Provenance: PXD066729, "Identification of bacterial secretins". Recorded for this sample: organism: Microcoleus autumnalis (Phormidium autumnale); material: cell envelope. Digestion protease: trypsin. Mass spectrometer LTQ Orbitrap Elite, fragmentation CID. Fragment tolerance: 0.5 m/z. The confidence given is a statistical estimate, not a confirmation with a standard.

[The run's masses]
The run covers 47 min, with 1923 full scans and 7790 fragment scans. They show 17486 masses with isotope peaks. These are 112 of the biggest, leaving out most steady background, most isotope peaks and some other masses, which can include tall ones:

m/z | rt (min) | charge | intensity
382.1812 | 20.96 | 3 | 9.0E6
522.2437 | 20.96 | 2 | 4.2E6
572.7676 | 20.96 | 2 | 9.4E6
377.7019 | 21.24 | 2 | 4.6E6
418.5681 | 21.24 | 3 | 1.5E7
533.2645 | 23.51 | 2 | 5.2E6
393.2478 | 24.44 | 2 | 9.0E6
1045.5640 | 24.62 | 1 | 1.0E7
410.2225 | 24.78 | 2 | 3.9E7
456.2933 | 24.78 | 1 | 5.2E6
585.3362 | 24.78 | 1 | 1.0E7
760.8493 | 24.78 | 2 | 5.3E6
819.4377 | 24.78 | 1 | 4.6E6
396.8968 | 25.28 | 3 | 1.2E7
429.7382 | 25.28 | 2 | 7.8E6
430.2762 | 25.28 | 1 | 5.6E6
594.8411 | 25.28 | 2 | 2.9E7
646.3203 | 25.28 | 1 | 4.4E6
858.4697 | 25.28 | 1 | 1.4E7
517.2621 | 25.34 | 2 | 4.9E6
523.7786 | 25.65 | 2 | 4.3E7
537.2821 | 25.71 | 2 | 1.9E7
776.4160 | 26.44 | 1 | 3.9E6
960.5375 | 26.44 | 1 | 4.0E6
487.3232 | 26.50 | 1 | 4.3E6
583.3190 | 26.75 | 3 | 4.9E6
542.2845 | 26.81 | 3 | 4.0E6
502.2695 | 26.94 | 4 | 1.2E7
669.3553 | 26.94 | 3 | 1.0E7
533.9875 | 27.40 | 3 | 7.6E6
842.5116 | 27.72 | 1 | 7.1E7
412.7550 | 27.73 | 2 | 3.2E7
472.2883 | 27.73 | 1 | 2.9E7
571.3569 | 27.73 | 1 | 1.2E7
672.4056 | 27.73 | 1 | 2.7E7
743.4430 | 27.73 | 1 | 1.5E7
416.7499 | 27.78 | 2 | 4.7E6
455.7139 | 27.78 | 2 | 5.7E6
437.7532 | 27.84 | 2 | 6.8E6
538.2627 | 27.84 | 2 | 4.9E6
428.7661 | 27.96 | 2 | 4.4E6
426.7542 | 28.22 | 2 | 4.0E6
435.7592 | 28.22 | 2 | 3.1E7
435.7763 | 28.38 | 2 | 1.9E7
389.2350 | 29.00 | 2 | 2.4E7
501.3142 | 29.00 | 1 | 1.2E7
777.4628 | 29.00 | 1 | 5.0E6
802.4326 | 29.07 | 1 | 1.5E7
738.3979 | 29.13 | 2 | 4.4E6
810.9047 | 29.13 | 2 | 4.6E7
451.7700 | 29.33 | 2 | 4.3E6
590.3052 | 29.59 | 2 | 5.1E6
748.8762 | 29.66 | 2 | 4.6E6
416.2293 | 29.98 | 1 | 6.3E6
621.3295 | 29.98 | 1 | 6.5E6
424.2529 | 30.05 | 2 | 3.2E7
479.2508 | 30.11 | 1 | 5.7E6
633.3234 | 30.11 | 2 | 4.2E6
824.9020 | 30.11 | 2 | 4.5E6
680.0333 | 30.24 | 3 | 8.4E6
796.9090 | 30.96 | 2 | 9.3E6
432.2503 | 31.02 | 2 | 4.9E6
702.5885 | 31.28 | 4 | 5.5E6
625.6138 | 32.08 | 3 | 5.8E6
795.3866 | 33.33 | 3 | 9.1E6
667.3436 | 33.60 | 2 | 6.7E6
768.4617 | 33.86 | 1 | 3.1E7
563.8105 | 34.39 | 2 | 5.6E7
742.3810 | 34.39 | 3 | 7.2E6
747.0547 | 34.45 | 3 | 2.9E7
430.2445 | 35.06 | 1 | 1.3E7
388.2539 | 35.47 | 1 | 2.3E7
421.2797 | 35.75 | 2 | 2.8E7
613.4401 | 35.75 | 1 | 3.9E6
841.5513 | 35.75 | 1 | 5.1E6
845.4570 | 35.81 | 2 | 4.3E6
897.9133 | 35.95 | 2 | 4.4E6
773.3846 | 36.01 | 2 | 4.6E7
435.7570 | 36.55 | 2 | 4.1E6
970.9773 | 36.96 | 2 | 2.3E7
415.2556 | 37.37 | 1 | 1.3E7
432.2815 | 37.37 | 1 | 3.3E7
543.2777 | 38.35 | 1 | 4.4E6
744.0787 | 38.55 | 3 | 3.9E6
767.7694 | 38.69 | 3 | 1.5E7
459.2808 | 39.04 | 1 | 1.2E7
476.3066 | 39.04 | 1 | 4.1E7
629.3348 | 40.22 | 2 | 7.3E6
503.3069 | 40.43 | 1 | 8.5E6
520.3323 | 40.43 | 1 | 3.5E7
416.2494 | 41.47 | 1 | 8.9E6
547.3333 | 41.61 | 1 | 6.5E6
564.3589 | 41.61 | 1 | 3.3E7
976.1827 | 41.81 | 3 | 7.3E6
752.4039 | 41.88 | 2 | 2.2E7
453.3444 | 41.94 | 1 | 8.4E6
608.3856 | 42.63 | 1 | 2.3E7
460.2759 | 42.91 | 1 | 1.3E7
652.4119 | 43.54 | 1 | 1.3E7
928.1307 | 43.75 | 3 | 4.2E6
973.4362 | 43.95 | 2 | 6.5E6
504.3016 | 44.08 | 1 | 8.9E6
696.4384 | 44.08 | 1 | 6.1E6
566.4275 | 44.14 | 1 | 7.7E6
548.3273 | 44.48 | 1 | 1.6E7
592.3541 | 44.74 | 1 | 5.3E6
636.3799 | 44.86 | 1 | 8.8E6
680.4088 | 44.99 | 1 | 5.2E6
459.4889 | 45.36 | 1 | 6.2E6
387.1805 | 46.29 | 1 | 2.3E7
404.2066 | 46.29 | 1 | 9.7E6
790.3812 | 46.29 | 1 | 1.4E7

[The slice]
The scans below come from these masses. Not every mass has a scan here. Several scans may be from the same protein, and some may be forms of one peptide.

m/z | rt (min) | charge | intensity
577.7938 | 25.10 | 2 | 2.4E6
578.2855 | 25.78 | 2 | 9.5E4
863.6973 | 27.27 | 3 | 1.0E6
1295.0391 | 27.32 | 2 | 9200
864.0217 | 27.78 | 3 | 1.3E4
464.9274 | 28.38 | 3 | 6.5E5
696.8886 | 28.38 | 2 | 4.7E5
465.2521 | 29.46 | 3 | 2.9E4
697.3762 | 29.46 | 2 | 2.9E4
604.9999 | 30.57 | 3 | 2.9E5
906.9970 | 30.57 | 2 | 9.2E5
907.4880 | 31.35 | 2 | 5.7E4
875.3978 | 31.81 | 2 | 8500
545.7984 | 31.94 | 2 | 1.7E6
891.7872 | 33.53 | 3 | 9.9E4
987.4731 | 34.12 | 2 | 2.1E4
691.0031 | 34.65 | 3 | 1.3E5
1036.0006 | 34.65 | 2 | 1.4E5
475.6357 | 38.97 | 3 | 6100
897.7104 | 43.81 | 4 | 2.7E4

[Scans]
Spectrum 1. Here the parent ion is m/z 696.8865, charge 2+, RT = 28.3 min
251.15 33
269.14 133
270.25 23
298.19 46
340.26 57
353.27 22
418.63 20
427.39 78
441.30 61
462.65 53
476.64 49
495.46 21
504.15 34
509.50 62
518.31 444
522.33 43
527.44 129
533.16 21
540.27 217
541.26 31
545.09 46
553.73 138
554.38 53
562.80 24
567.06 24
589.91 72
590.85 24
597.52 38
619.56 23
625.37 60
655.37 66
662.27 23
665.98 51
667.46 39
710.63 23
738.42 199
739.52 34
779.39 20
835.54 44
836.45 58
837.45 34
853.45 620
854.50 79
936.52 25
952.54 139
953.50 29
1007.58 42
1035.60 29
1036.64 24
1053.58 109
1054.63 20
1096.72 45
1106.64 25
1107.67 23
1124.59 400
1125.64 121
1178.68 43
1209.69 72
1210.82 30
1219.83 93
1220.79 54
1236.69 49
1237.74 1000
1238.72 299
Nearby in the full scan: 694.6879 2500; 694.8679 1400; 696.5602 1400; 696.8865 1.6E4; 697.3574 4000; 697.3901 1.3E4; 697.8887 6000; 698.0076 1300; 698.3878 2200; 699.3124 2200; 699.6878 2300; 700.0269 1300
Potential peptides:
- RPVSNAIDVTALH (prob. 99%)
Source protein: Lipoprotein (MXAN_6577, Q1CY24, Myxococcus xanthus)
Peak assignments: y2-H2O (251.15), y2 (269.14), y3 (340.26), b3 (353.27), y4 (441.30), b10-H2O++ (518.31), y5-H2O (522.33), b10++ (527.44), y5 (540.27), y5 13C (541.26), b5 (554.38), b6 (625.37), y6 (655.37), b7 (738.42), b7 13C (739.52), b8-H2O (835.54), b8-NH3 (836.45), b8-NH3 13C (837.45), b8 (853.45), b8 13C (854.50), y9-NH3 (936.52), b9 (952.54), b10-H2O (1035.60), b10 (1053.58), b10 13C (1054.63), b11-H2O (1106.64), b11 (1124.59), b11 13C (1125.64), a12 (1209.69), b12-H2O (1219.83), y12 (1236.69), b12 (1237.74), b12 13C (1238.72)

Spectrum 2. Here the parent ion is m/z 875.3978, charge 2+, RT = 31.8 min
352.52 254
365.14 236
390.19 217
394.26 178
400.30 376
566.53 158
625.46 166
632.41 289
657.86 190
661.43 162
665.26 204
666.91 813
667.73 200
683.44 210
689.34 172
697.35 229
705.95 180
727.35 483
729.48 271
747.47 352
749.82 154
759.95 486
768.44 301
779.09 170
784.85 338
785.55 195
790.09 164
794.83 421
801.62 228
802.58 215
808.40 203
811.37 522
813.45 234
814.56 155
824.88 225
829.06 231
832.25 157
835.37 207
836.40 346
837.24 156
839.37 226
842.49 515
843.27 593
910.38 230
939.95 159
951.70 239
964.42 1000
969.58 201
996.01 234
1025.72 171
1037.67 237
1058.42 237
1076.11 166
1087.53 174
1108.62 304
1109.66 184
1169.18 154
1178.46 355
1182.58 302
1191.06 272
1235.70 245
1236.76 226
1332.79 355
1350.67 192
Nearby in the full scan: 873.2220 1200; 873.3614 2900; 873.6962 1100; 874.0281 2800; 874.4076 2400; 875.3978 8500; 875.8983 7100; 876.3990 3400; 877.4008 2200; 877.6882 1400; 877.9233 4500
Potential peptides:
- AGC[Carbamidomethyl]EPGTLGC[Carbamidomethyl]N[Deamidated]LSVASR (prob. 98%)
Source protein: Lipoprotein (MXAN_6577, Q1CY24, Myxococcus xanthus)
Peak assignments: a4 (390.19), b4-H2O (400.30), y6 (632.41), y13++ (666.91), y7-H2O (729.48), y7 (747.47), b8-H2O (768.44), y15++ (811.37), b9 (843.27), y9 (964.42), y11 (1178.46), y12 (1235.70), y12 13C (1236.76), y13 (1332.79)

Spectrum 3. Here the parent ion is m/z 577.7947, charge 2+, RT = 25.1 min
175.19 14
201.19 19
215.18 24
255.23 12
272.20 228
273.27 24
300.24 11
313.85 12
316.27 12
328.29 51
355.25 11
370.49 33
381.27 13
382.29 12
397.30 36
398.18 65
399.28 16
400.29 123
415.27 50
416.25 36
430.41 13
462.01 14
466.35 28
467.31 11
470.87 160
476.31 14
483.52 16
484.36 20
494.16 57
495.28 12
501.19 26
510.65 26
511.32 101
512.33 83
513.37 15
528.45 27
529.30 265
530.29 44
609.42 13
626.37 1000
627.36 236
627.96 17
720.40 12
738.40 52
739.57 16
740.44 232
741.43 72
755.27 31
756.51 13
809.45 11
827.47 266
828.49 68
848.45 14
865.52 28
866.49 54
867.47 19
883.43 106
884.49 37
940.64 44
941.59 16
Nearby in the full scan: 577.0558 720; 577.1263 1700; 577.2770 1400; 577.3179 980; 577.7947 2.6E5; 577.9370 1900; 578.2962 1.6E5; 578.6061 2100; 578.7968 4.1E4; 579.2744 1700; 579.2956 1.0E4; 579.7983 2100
Potential peptides:
- VDISNPEQPR (prob. 99%)
Source protein: Lipoprotein (MXAN_6577, Q1CY24, Myxococcus xanthus)
Peak assignments: b2 (215.18), y2 (272.20), b3 (328.29), b4-H2O (397.30), y3 (400.29), b4 (415.27), y8++ (470.87), b5-H2O or y4-H2O (511.32), y9++ (528.45), y4 or b5 (529.30), y5 (626.37), y5 13C (627.36), b7-NH3 (738.40), b7-NH3 13C (739.57), y6 (740.44), y6 13C (741.43), b7 (755.27), y7 (827.47), y7 13C (828.49), b8-H2O (865.52), b8-NH3 (866.49), b8-NH3 13C (867.47), b8 (883.43), b8 13C (884.49), y8 (940.64), y8 13C (941.59)

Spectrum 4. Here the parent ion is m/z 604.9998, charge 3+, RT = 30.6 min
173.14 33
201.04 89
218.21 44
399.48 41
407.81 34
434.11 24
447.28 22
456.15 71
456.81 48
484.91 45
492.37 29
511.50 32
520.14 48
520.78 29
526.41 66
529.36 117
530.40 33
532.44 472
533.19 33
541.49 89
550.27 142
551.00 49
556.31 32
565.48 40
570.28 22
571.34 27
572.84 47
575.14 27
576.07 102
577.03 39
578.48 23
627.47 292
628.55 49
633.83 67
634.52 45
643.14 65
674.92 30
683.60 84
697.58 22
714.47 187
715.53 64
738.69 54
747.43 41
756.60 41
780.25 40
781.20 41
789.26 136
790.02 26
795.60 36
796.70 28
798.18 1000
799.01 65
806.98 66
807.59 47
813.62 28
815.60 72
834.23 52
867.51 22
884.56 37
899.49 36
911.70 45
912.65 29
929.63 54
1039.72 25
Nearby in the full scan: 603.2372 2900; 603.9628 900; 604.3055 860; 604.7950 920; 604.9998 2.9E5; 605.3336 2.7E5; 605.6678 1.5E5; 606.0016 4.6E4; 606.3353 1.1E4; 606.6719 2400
Potential peptides:
- TVTQVNLGANTSPQALAK (prob. 99%)
Source protein: Lipoprotein (MXAN_6577, Q1CY24, Myxococcus xanthus)
Peak assignments: a2 (173.14), b2 (201.04), y2 (218.21), b5 or y11++ (529.36), b11-H2O++ (541.49), b11++ (550.27), y6 (627.47), y6 13C (628.55), y14-H2O++ (683.60), y7 (714.47), y7 13C (715.53), b16++ or y16-H2O++ (798.18), y16++ (806.98), b8 (813.62), y8 (815.60), b9 (884.56), y9 (929.63)

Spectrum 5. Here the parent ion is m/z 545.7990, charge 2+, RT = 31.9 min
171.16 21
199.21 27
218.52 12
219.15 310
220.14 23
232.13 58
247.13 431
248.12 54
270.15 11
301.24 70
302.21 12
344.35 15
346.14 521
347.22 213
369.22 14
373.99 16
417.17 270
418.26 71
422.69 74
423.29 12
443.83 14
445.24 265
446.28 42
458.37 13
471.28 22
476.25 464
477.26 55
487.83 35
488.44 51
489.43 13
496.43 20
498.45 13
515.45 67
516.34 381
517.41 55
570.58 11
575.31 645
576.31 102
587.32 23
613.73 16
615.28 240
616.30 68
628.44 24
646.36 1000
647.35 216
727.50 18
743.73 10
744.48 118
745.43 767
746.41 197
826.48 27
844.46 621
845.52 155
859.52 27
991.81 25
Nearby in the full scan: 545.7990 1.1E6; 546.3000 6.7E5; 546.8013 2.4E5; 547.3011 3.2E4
Potential peptides:
- VFVVAVEDGR (prob. 99%)
Source protein: Lipoprotein (MXAN_6577, Q1CY24, Myxococcus xanthus)
Peak assignments: a2 (219.15), y2 (232.13), b2 (247.13), b3 (346.14), y3 (347.22), a4 (417.17), y8++ (422.69), b4 (445.24), b4 13C (446.28), y4 (476.25), y4 13C (477.26), a5 (488.44), b5 (516.34), b5 13C (517.41), y5 (575.31), y5 13C (576.31), a6 (587.32), b6 (615.28), b6 13C (616.30), y6-H2O (628.44), y6 (646.36), y6 13C (647.35), b7 (744.48), y7 (745.43), y7 13C (746.41), y8-H2O (826.48), y8 (844.46), y8 13C (845.52), b8 (859.52)

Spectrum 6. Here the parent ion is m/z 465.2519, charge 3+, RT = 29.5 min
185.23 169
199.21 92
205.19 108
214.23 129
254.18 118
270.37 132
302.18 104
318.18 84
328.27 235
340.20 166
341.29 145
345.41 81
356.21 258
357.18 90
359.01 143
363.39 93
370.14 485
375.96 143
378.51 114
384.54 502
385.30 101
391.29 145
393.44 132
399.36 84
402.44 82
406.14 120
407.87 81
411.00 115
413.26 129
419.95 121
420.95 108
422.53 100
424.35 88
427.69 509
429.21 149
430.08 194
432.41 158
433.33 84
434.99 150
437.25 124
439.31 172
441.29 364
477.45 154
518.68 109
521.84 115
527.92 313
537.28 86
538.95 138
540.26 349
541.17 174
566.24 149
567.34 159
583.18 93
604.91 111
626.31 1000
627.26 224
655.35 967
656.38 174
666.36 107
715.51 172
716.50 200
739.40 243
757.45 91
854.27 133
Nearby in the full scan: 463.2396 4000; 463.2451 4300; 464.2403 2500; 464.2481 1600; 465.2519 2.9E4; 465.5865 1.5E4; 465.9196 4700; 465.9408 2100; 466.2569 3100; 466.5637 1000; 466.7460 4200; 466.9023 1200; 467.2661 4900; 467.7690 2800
Relative to scan 1, this peptide measures about 0.98 Da heavier. The peaks in common include that scan's b10++, y3, y4, y5 and y6.
Potential peptides:
- RPVSN[Deamidated]AIDVTALH (prob. 95%)
Source protein: Lipoprotein (MXAN_6577, Q1CY24, Myxococcus xanthus)
Peak assignments: b2 (254.18), y6++ (328.27), y3 (340.20), b7++ (370.14), y7++ (384.54), b8++ (427.69), y4 (441.29), b9++ (477.45), b10++ (527.92), b5-H2O (537.28), y5 (540.26), b6 (626.31), b6 13C (627.26), y6 (655.35), y6 13C (656.38), b7 (739.40)

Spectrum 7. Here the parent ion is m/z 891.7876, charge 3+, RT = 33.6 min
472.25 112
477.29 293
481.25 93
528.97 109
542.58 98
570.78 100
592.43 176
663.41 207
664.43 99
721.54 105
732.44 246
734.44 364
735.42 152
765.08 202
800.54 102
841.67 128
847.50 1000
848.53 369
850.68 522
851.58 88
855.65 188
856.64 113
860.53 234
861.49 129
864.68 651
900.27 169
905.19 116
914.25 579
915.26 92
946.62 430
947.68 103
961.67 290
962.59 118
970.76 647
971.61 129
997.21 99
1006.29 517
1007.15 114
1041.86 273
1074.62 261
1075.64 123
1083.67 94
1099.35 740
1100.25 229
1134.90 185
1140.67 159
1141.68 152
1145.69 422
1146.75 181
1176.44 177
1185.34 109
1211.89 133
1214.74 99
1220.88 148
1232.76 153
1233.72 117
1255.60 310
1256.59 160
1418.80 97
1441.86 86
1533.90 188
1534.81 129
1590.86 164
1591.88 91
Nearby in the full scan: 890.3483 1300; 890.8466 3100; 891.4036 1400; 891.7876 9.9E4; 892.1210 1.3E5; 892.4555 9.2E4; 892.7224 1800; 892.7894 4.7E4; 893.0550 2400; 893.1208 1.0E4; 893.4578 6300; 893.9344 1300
Potential peptides:
- RQFGSGVQTLASWDGHVLAADATASK (prob. 99%)
Source protein: Lipoprotein (MXAN_6577, Q1CY24, Myxococcus xanthus)
Peak assignments: b4-NH3 (472.25), y5 (477.29), b9++ or y14+++ (481.25), y11++ (542.58), y6 (592.43), y7 (663.41), y7 13C (664.43), y14++ (721.54), b7 (732.44), y8 (734.44), y8 13C (735.42), y15++ (765.08), y16++ (800.54), y9 (847.50), y9 13C (848.53), b16-H2O++ (855.65), b8 (860.53), b8 13C (861.49), b16++ (864.68), b17-H2O++ (905.19), b17++ (914.25), y10 (946.62), y10 13C (947.68), b18-H2O++ or b9 (961.67), b18++ (970.76), b19-H2O++ (997.21), b19++ (1006.29), b20++ (1041.86), b10 (1074.62), b10 13C (1075.64), y11 (1083.67), b21++ (1099.35), b22++ (1134.90), y12 (1140.67), b11 (1145.69), b11 13C (1146.75), b23++ (1185.34), b24-H2O++ (1211.89), b12-H2O (1214.74), b24++ (1220.88), b12 (1232.76), b12 13C (1233.72), y13 (1255.60), y13 13C (1256.59), b13 (1418.80), y14 (1441.86), b14 (1533.90), b14 13C (1534.81), b15 (1590.86), b15 13C (1591.88)

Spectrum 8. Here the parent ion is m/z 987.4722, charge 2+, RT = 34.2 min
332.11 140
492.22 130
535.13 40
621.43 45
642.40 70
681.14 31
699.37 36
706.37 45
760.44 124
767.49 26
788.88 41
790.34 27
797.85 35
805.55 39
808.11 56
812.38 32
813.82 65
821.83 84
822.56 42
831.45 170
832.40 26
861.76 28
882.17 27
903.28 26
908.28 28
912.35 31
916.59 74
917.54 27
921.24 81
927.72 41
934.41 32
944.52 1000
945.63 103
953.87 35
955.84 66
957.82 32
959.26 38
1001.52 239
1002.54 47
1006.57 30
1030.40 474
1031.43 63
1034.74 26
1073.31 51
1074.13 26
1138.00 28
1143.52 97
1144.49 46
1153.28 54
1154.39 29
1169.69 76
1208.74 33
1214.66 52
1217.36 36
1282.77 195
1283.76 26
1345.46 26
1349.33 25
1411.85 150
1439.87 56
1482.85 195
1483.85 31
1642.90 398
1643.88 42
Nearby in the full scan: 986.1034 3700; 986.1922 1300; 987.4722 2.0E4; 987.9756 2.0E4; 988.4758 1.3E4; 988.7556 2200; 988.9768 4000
Potential peptides:
- RGFSSPQALGPALEAC[Carbamidomethyl]PTD (prob. 99%)
Source protein: Lipoprotein (MXAN_6577, Q1CY24, Myxococcus xanthus)
Peak assignments: y3 (332.11), y4 (492.22), b7 (760.44), y7 (805.55), b16++ (821.83), b8 (831.45), b8 13C (832.40), a9 (916.59), b18++ (921.24), b9 (944.52), b9 13C (945.63), b10 (1001.52), b10 13C (1002.54), y10 (1030.40), y10 13C (1031.43), y11 (1143.52), y11 13C (1144.49), b12 (1169.69), y12 (1214.66), b13 (1282.77), b13 13C (1283.76), b14 (1411.85), y14 (1439.87), b15 (1482.85), b15 13C (1483.85), b16 (1642.90), b16 13C (1643.88)

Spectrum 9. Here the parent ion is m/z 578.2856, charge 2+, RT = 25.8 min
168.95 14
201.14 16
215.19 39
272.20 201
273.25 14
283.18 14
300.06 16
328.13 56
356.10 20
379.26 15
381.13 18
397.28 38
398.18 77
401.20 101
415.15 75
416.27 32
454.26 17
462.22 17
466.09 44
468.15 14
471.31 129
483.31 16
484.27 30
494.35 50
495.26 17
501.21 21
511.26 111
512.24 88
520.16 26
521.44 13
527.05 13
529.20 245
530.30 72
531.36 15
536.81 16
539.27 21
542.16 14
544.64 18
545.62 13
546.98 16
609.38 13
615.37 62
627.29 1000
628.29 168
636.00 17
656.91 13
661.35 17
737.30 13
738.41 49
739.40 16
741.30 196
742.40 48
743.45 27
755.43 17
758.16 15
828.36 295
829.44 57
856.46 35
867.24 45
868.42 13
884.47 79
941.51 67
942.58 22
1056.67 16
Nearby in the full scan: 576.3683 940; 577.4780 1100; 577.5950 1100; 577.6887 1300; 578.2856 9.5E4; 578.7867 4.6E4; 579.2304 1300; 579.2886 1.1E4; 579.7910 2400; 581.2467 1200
Compared with scan 3, the neutral mass is about 0.98 Da heavier. The peaks in common include scan 3's b2, b3, b4, y2 and y8++.
Potential peptides:
- VDISNPEQ[Deamidated]PR (prob. 99%)
Source protein: Lipoprotein (MXAN_6577, Q1CY24, Myxococcus xanthus)
Peak assignments: b2 (215.19), y2 (272.20), b3 (328.13), b4-H2O (397.28), b4-NH3 (398.18), y3 (401.20), b4 (415.15), y8++ (471.31), a5 (501.21), b5-H2O (511.26), b5 (529.20), y5 (627.29), y5 13C (628.29), b7-NH3 (738.41), b7-NH3 13C (739.40), y6 (741.30), y6 13C (742.40), y7 (828.36), y7 13C (829.44), a8 (856.46), b8 (884.47), y8 (941.51), y8 13C (942.58)

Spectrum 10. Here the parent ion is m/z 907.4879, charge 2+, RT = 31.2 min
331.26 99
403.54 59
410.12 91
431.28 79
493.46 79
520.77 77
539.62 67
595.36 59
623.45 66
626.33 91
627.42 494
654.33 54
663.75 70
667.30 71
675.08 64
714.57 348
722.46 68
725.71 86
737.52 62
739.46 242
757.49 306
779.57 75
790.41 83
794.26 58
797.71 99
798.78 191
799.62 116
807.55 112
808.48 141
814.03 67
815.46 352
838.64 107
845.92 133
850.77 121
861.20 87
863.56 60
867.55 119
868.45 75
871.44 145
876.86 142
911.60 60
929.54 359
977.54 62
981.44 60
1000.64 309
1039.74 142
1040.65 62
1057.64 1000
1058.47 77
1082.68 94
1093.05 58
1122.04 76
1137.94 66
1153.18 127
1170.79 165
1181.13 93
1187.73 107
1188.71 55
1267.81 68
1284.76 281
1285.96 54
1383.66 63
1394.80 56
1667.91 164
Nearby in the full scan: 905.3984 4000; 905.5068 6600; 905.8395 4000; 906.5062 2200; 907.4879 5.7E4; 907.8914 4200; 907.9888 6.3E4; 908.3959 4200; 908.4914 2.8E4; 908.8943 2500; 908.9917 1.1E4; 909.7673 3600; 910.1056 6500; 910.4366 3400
Against scan 4, this peptide measures about 0.98 Da heavier. Recurring here: that scan's y6, y7, y8 and y9.
Potential peptides:
- TVTQ[Deamidated]VNLGANTSPQALAK (prob. 95%)
Source protein: Lipoprotein (MXAN_6577, Q1CY24, Myxococcus xanthus)
Peak assignments: y3 (331.26), b4 (431.28), b6-H2O (626.33), y6 (627.42), y7 (714.57), b7-H2O (739.46), b7 (757.49), y16++ (807.55), y8 (815.46), b9-H2O (867.55), y9-H2O (911.60), y9 (929.54), b10-H2O (981.44), y10 (1000.64), y11 (1057.64), y11 13C (1058.47), b11-H2O (1082.68), y12 (1170.79), b12 (1187.73), b12 13C (1188.71), y13 (1284.76), b14-H2O (1394.80), b17 (1667.91)

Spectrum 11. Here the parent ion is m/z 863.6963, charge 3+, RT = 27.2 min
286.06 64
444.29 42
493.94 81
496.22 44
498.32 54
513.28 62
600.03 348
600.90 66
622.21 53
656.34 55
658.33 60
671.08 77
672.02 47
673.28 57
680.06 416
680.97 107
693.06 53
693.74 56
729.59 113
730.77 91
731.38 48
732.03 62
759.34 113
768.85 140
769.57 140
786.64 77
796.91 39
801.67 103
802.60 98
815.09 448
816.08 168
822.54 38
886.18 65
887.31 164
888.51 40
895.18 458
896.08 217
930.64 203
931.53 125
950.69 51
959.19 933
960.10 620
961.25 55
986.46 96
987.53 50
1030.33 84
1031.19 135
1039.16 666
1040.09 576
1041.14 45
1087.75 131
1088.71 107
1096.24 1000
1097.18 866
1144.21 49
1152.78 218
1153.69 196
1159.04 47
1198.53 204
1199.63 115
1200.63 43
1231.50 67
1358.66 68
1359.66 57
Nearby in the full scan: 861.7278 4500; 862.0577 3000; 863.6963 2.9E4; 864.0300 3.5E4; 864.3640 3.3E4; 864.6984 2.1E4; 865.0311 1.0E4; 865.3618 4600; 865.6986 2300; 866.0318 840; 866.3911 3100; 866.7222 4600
Potential peptides:
- ADVLNC[Carbamidomethyl]GAC[Carbamidomethyl]GNVC[Carbamidomethyl]PDVQTC[Carbamidomethyl]HEGR (prob. 99%)
Source protein: Lipoprotein (MXAN_6577, Q1CY24, Myxococcus xanthus)
Peak assignments: b3 (286.06), y7++ (444.29), y8++ (493.94), b5-NH3 (496.22), y4 (498.32), b5 (513.28), y10++ (600.03), b6-NH3 (656.34), y5 (658.33), b6 (673.28), y11++ (680.06), y18+++ (693.06), y12++ (729.59), y6 (759.34), y20+++ (768.85), y13++ (786.64), y14++ (815.09), y7 (887.31), y15++ (895.18), y16++ (930.64), y17++ (959.19), y8 (986.46), y8 13C (987.53), y18++ (1039.16), y19++ (1096.24), y20++ (1152.78), y10 (1198.53), y10 13C (1199.63), b12 (1231.50), y11 (1358.66), y11 13C (1359.66)

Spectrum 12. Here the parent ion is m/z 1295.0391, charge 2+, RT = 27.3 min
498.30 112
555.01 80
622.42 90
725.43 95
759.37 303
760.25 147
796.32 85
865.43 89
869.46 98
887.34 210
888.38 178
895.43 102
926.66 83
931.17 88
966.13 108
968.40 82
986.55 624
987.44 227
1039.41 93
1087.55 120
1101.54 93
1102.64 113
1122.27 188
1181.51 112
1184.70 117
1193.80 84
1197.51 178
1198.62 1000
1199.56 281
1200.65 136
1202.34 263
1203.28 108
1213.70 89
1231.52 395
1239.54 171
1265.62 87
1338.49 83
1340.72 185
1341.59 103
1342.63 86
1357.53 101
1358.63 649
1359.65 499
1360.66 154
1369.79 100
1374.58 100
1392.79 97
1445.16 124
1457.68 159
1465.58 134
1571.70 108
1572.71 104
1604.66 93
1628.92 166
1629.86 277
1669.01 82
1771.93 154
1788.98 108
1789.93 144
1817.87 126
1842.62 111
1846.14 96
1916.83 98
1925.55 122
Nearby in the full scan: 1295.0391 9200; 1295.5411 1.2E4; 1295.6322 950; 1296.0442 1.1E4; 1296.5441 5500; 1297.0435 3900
The same neutral mass as scan 11, at another charge and at about the same time. Shared peaks include scan 11's b12, y4, y6, y7, y8, y10 and y11.
Potential peptides:
- ADVLNC[Carbamidomethyl]GAC[Carbamidomethyl]GNVC[Carbamidomethyl]PDVQTC[Carbamidomethyl]HEGR (prob. 99%)
Source protein: Lipoprotein (MXAN_6577, Q1CY24, Myxococcus xanthus)
Peak assignments: y4 (498.30), y6 (759.37), y6 13C (760.25), y7-H2O (869.46), y7 (887.34), y8 (986.55), y8 13C (987.44), y9 (1101.54), y10-NH3 (1181.51), y10 (1198.62), y10 13C (1199.56), y21++ (1202.34), b12 (1231.52), y11 (1358.63), y11 13C (1359.65), b13-NH3 (1374.58), y12 (1457.68), y13 (1571.70), y13 13C (1572.71), y17 (1916.83)

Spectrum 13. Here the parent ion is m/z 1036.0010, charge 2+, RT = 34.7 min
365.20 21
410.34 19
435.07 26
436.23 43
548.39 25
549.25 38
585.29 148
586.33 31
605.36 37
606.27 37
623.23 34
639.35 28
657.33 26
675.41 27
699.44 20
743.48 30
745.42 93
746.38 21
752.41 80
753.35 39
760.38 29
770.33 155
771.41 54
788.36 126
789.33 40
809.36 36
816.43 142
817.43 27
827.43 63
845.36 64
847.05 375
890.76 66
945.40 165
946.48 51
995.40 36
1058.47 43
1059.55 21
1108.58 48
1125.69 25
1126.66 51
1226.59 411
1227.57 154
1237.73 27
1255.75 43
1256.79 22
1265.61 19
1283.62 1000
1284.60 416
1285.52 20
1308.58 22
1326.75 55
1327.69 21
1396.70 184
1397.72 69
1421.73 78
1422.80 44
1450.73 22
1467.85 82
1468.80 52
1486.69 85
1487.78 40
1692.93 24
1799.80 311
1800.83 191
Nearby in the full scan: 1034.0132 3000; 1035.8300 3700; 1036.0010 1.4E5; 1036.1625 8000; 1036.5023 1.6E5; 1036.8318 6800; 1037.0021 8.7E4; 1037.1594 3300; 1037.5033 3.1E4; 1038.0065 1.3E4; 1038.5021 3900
Potential peptides:
- GFSSPQALGPALEAC[Carbamidomethyl]PTDPR (prob. 99%)
Source protein: Lipoprotein (MXAN_6577, Q1CY24, Myxococcus xanthus)
Peak assignments: y5 (585.29), b7-H2O (657.33), b7 (675.41), y6 (745.42), y6 13C (746.38), a8 (760.38), b8-H2O (770.33), b8 (788.36), b8 13C (789.33), y7 (816.43), b9-H2O (827.43), b9 (845.36), y16++ (847.05), y8 (945.40), y8 13C (946.48), b11-H2O (995.40), y9 (1058.47), y9 13C (1059.55), b12-H2O (1108.58), b12 (1126.66), y11 (1226.59), y11 13C (1227.57), b13-H2O (1237.73), b13 (1255.75), b13 13C (1256.79), y12-H2O (1265.61), y12 (1283.62), y12 13C (1284.60), b14-H2O (1308.58), b14 (1326.75), b14 13C (1327.69), y13 (1396.70), y13 13C (1397.72), y14-NH3 (1450.73), y14 (1467.85), b15 (1486.69), b15 13C (1487.78), y16 (1692.93), b18 (1799.80), b18 13C (1800.83)

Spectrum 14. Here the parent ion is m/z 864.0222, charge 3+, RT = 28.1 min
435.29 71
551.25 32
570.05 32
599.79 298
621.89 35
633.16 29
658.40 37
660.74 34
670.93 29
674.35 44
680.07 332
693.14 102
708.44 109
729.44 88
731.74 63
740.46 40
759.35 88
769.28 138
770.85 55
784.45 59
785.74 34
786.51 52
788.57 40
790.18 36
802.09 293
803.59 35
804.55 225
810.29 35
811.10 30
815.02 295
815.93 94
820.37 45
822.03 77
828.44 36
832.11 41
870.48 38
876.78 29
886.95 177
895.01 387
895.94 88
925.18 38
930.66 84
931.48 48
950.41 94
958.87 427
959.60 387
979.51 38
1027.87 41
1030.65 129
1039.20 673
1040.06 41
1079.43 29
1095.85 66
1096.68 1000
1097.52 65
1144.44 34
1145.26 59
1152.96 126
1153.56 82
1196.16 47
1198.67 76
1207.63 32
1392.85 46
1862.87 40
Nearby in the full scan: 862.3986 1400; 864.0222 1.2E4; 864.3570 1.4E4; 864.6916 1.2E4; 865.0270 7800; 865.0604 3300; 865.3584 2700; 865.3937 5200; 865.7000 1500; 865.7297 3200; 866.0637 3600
Relative to scan 11, the neutral mass is about 0.98 Da heavier. Recurring here: scan 11's y15++, y16++, y17++, y18++, y18+++, y19++, y20++ and y20+++.
Potential peptides:
- ADVLN[Deamidated]C[Carbamidomethyl]GAC[Carbamidomethyl]GNVC[Carbamidomethyl]PDVQTC[Carbamidomethyl]HEGR (prob. 95%)
Source protein: Lipoprotein (MXAN_6577, Q1CY24, Myxococcus xanthus)
Peak assignments: y9++ (551.25), y10++ (599.79), b6 (674.35), y11++ (680.07), y18+++ (693.14), y12++ (729.44), y6 (759.35), y20+++ (769.28), y13++ (786.51), b8 or y21+++ (802.09), y14++ (815.02), y15++ (895.01), y16++ (930.66), y17++ (958.87), y18-NH3++ (1030.65), y18++ (1039.20), y19++ (1096.68), y20++ (1152.96)

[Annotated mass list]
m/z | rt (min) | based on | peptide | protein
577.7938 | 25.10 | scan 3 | VDISNPEQPR | Lipoprotein (Q1CY24)
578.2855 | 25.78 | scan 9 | VDISNPEQ[Deamidated]PR | Lipoprotein (Q1CY24)
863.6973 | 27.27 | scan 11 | ADVLNC[Carbamidomethyl]GAC[Carbamidomethyl]GNVC[Carbamidomethyl]PDVQTC[Carbamidomethyl]HEGR | Lipoprotein (Q1CY24)
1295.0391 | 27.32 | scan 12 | ADVLNC[Carbamidomethyl]GAC[Carbamidomethyl]GNVC[Carbamidomethyl]PDVQTC[Carbamidomethyl]HEGR | Lipoprotein (Q1CY24)
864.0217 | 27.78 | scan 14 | ADVLN[Deamidated]C[Carbamidomethyl]GAC[Carbamidomethyl]GNVC[Carbamidomethyl]PDVQTC[Carbamidomethyl]HEGR | Lipoprotein (Q1CY24)
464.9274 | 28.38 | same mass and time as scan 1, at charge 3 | RPVSNAIDVTALH | Lipoprotein (Q1CY24)
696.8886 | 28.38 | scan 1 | RPVSNAIDVTALH | Lipoprotein (Q1CY24)
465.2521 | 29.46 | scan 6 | RPVSN[Deamidated]AIDVTALH | Lipoprotein (Q1CY24)
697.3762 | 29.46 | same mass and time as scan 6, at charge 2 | RPVSN[Deamidated]AIDVTALH | Lipoprotein (Q1CY24)
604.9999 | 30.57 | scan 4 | TVTQVNLGANTSPQALAK | Lipoprotein (Q1CY24)
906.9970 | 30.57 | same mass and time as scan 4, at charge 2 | TVTQVNLGANTSPQALAK | Lipoprotein (Q1CY24)
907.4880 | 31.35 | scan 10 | TVTQ[Deamidated]VNLGANTSPQALAK | Lipoprotein (Q1CY24)
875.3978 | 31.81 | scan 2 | AGC[Carbamidomethyl]EPGTLGC[Carbamidomethyl]N[Deamidated]LSVASR | Lipoprotein (Q1CY24)
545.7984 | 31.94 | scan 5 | VFVVAVEDGR | Lipoprotein (Q1CY24)
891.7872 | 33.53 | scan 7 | RQFGSGVQTLASWDGHVLAADATASK | Lipoprotein (Q1CY24)
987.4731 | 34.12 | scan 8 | RGFSSPQALGPALEAC[Carbamidomethyl]PTD | Lipoprotein (Q1CY24)
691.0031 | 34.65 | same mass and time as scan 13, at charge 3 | GFSSPQALGPALEAC[Carbamidomethyl]PTDPR | Lipoprotein (Q1CY24)
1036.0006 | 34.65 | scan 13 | GFSSPQALGPALEAC[Carbamidomethyl]PTDPR | Lipoprotein (Q1CY24)
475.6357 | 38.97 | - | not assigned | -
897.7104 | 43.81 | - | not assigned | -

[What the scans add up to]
- Scans 1, 2, 3, 4, 5, 6, 7, 8, 9, 10, 11, 12, 13 and 14: 9 peptides of Lipoprotein (MXAN_6577, Q1CY24, Myxococcus xanthus). These scans cover residues 136-158, 187-212, 275-292, 318-327, 457-473, 491-500 and 505-538 of its 538 residues.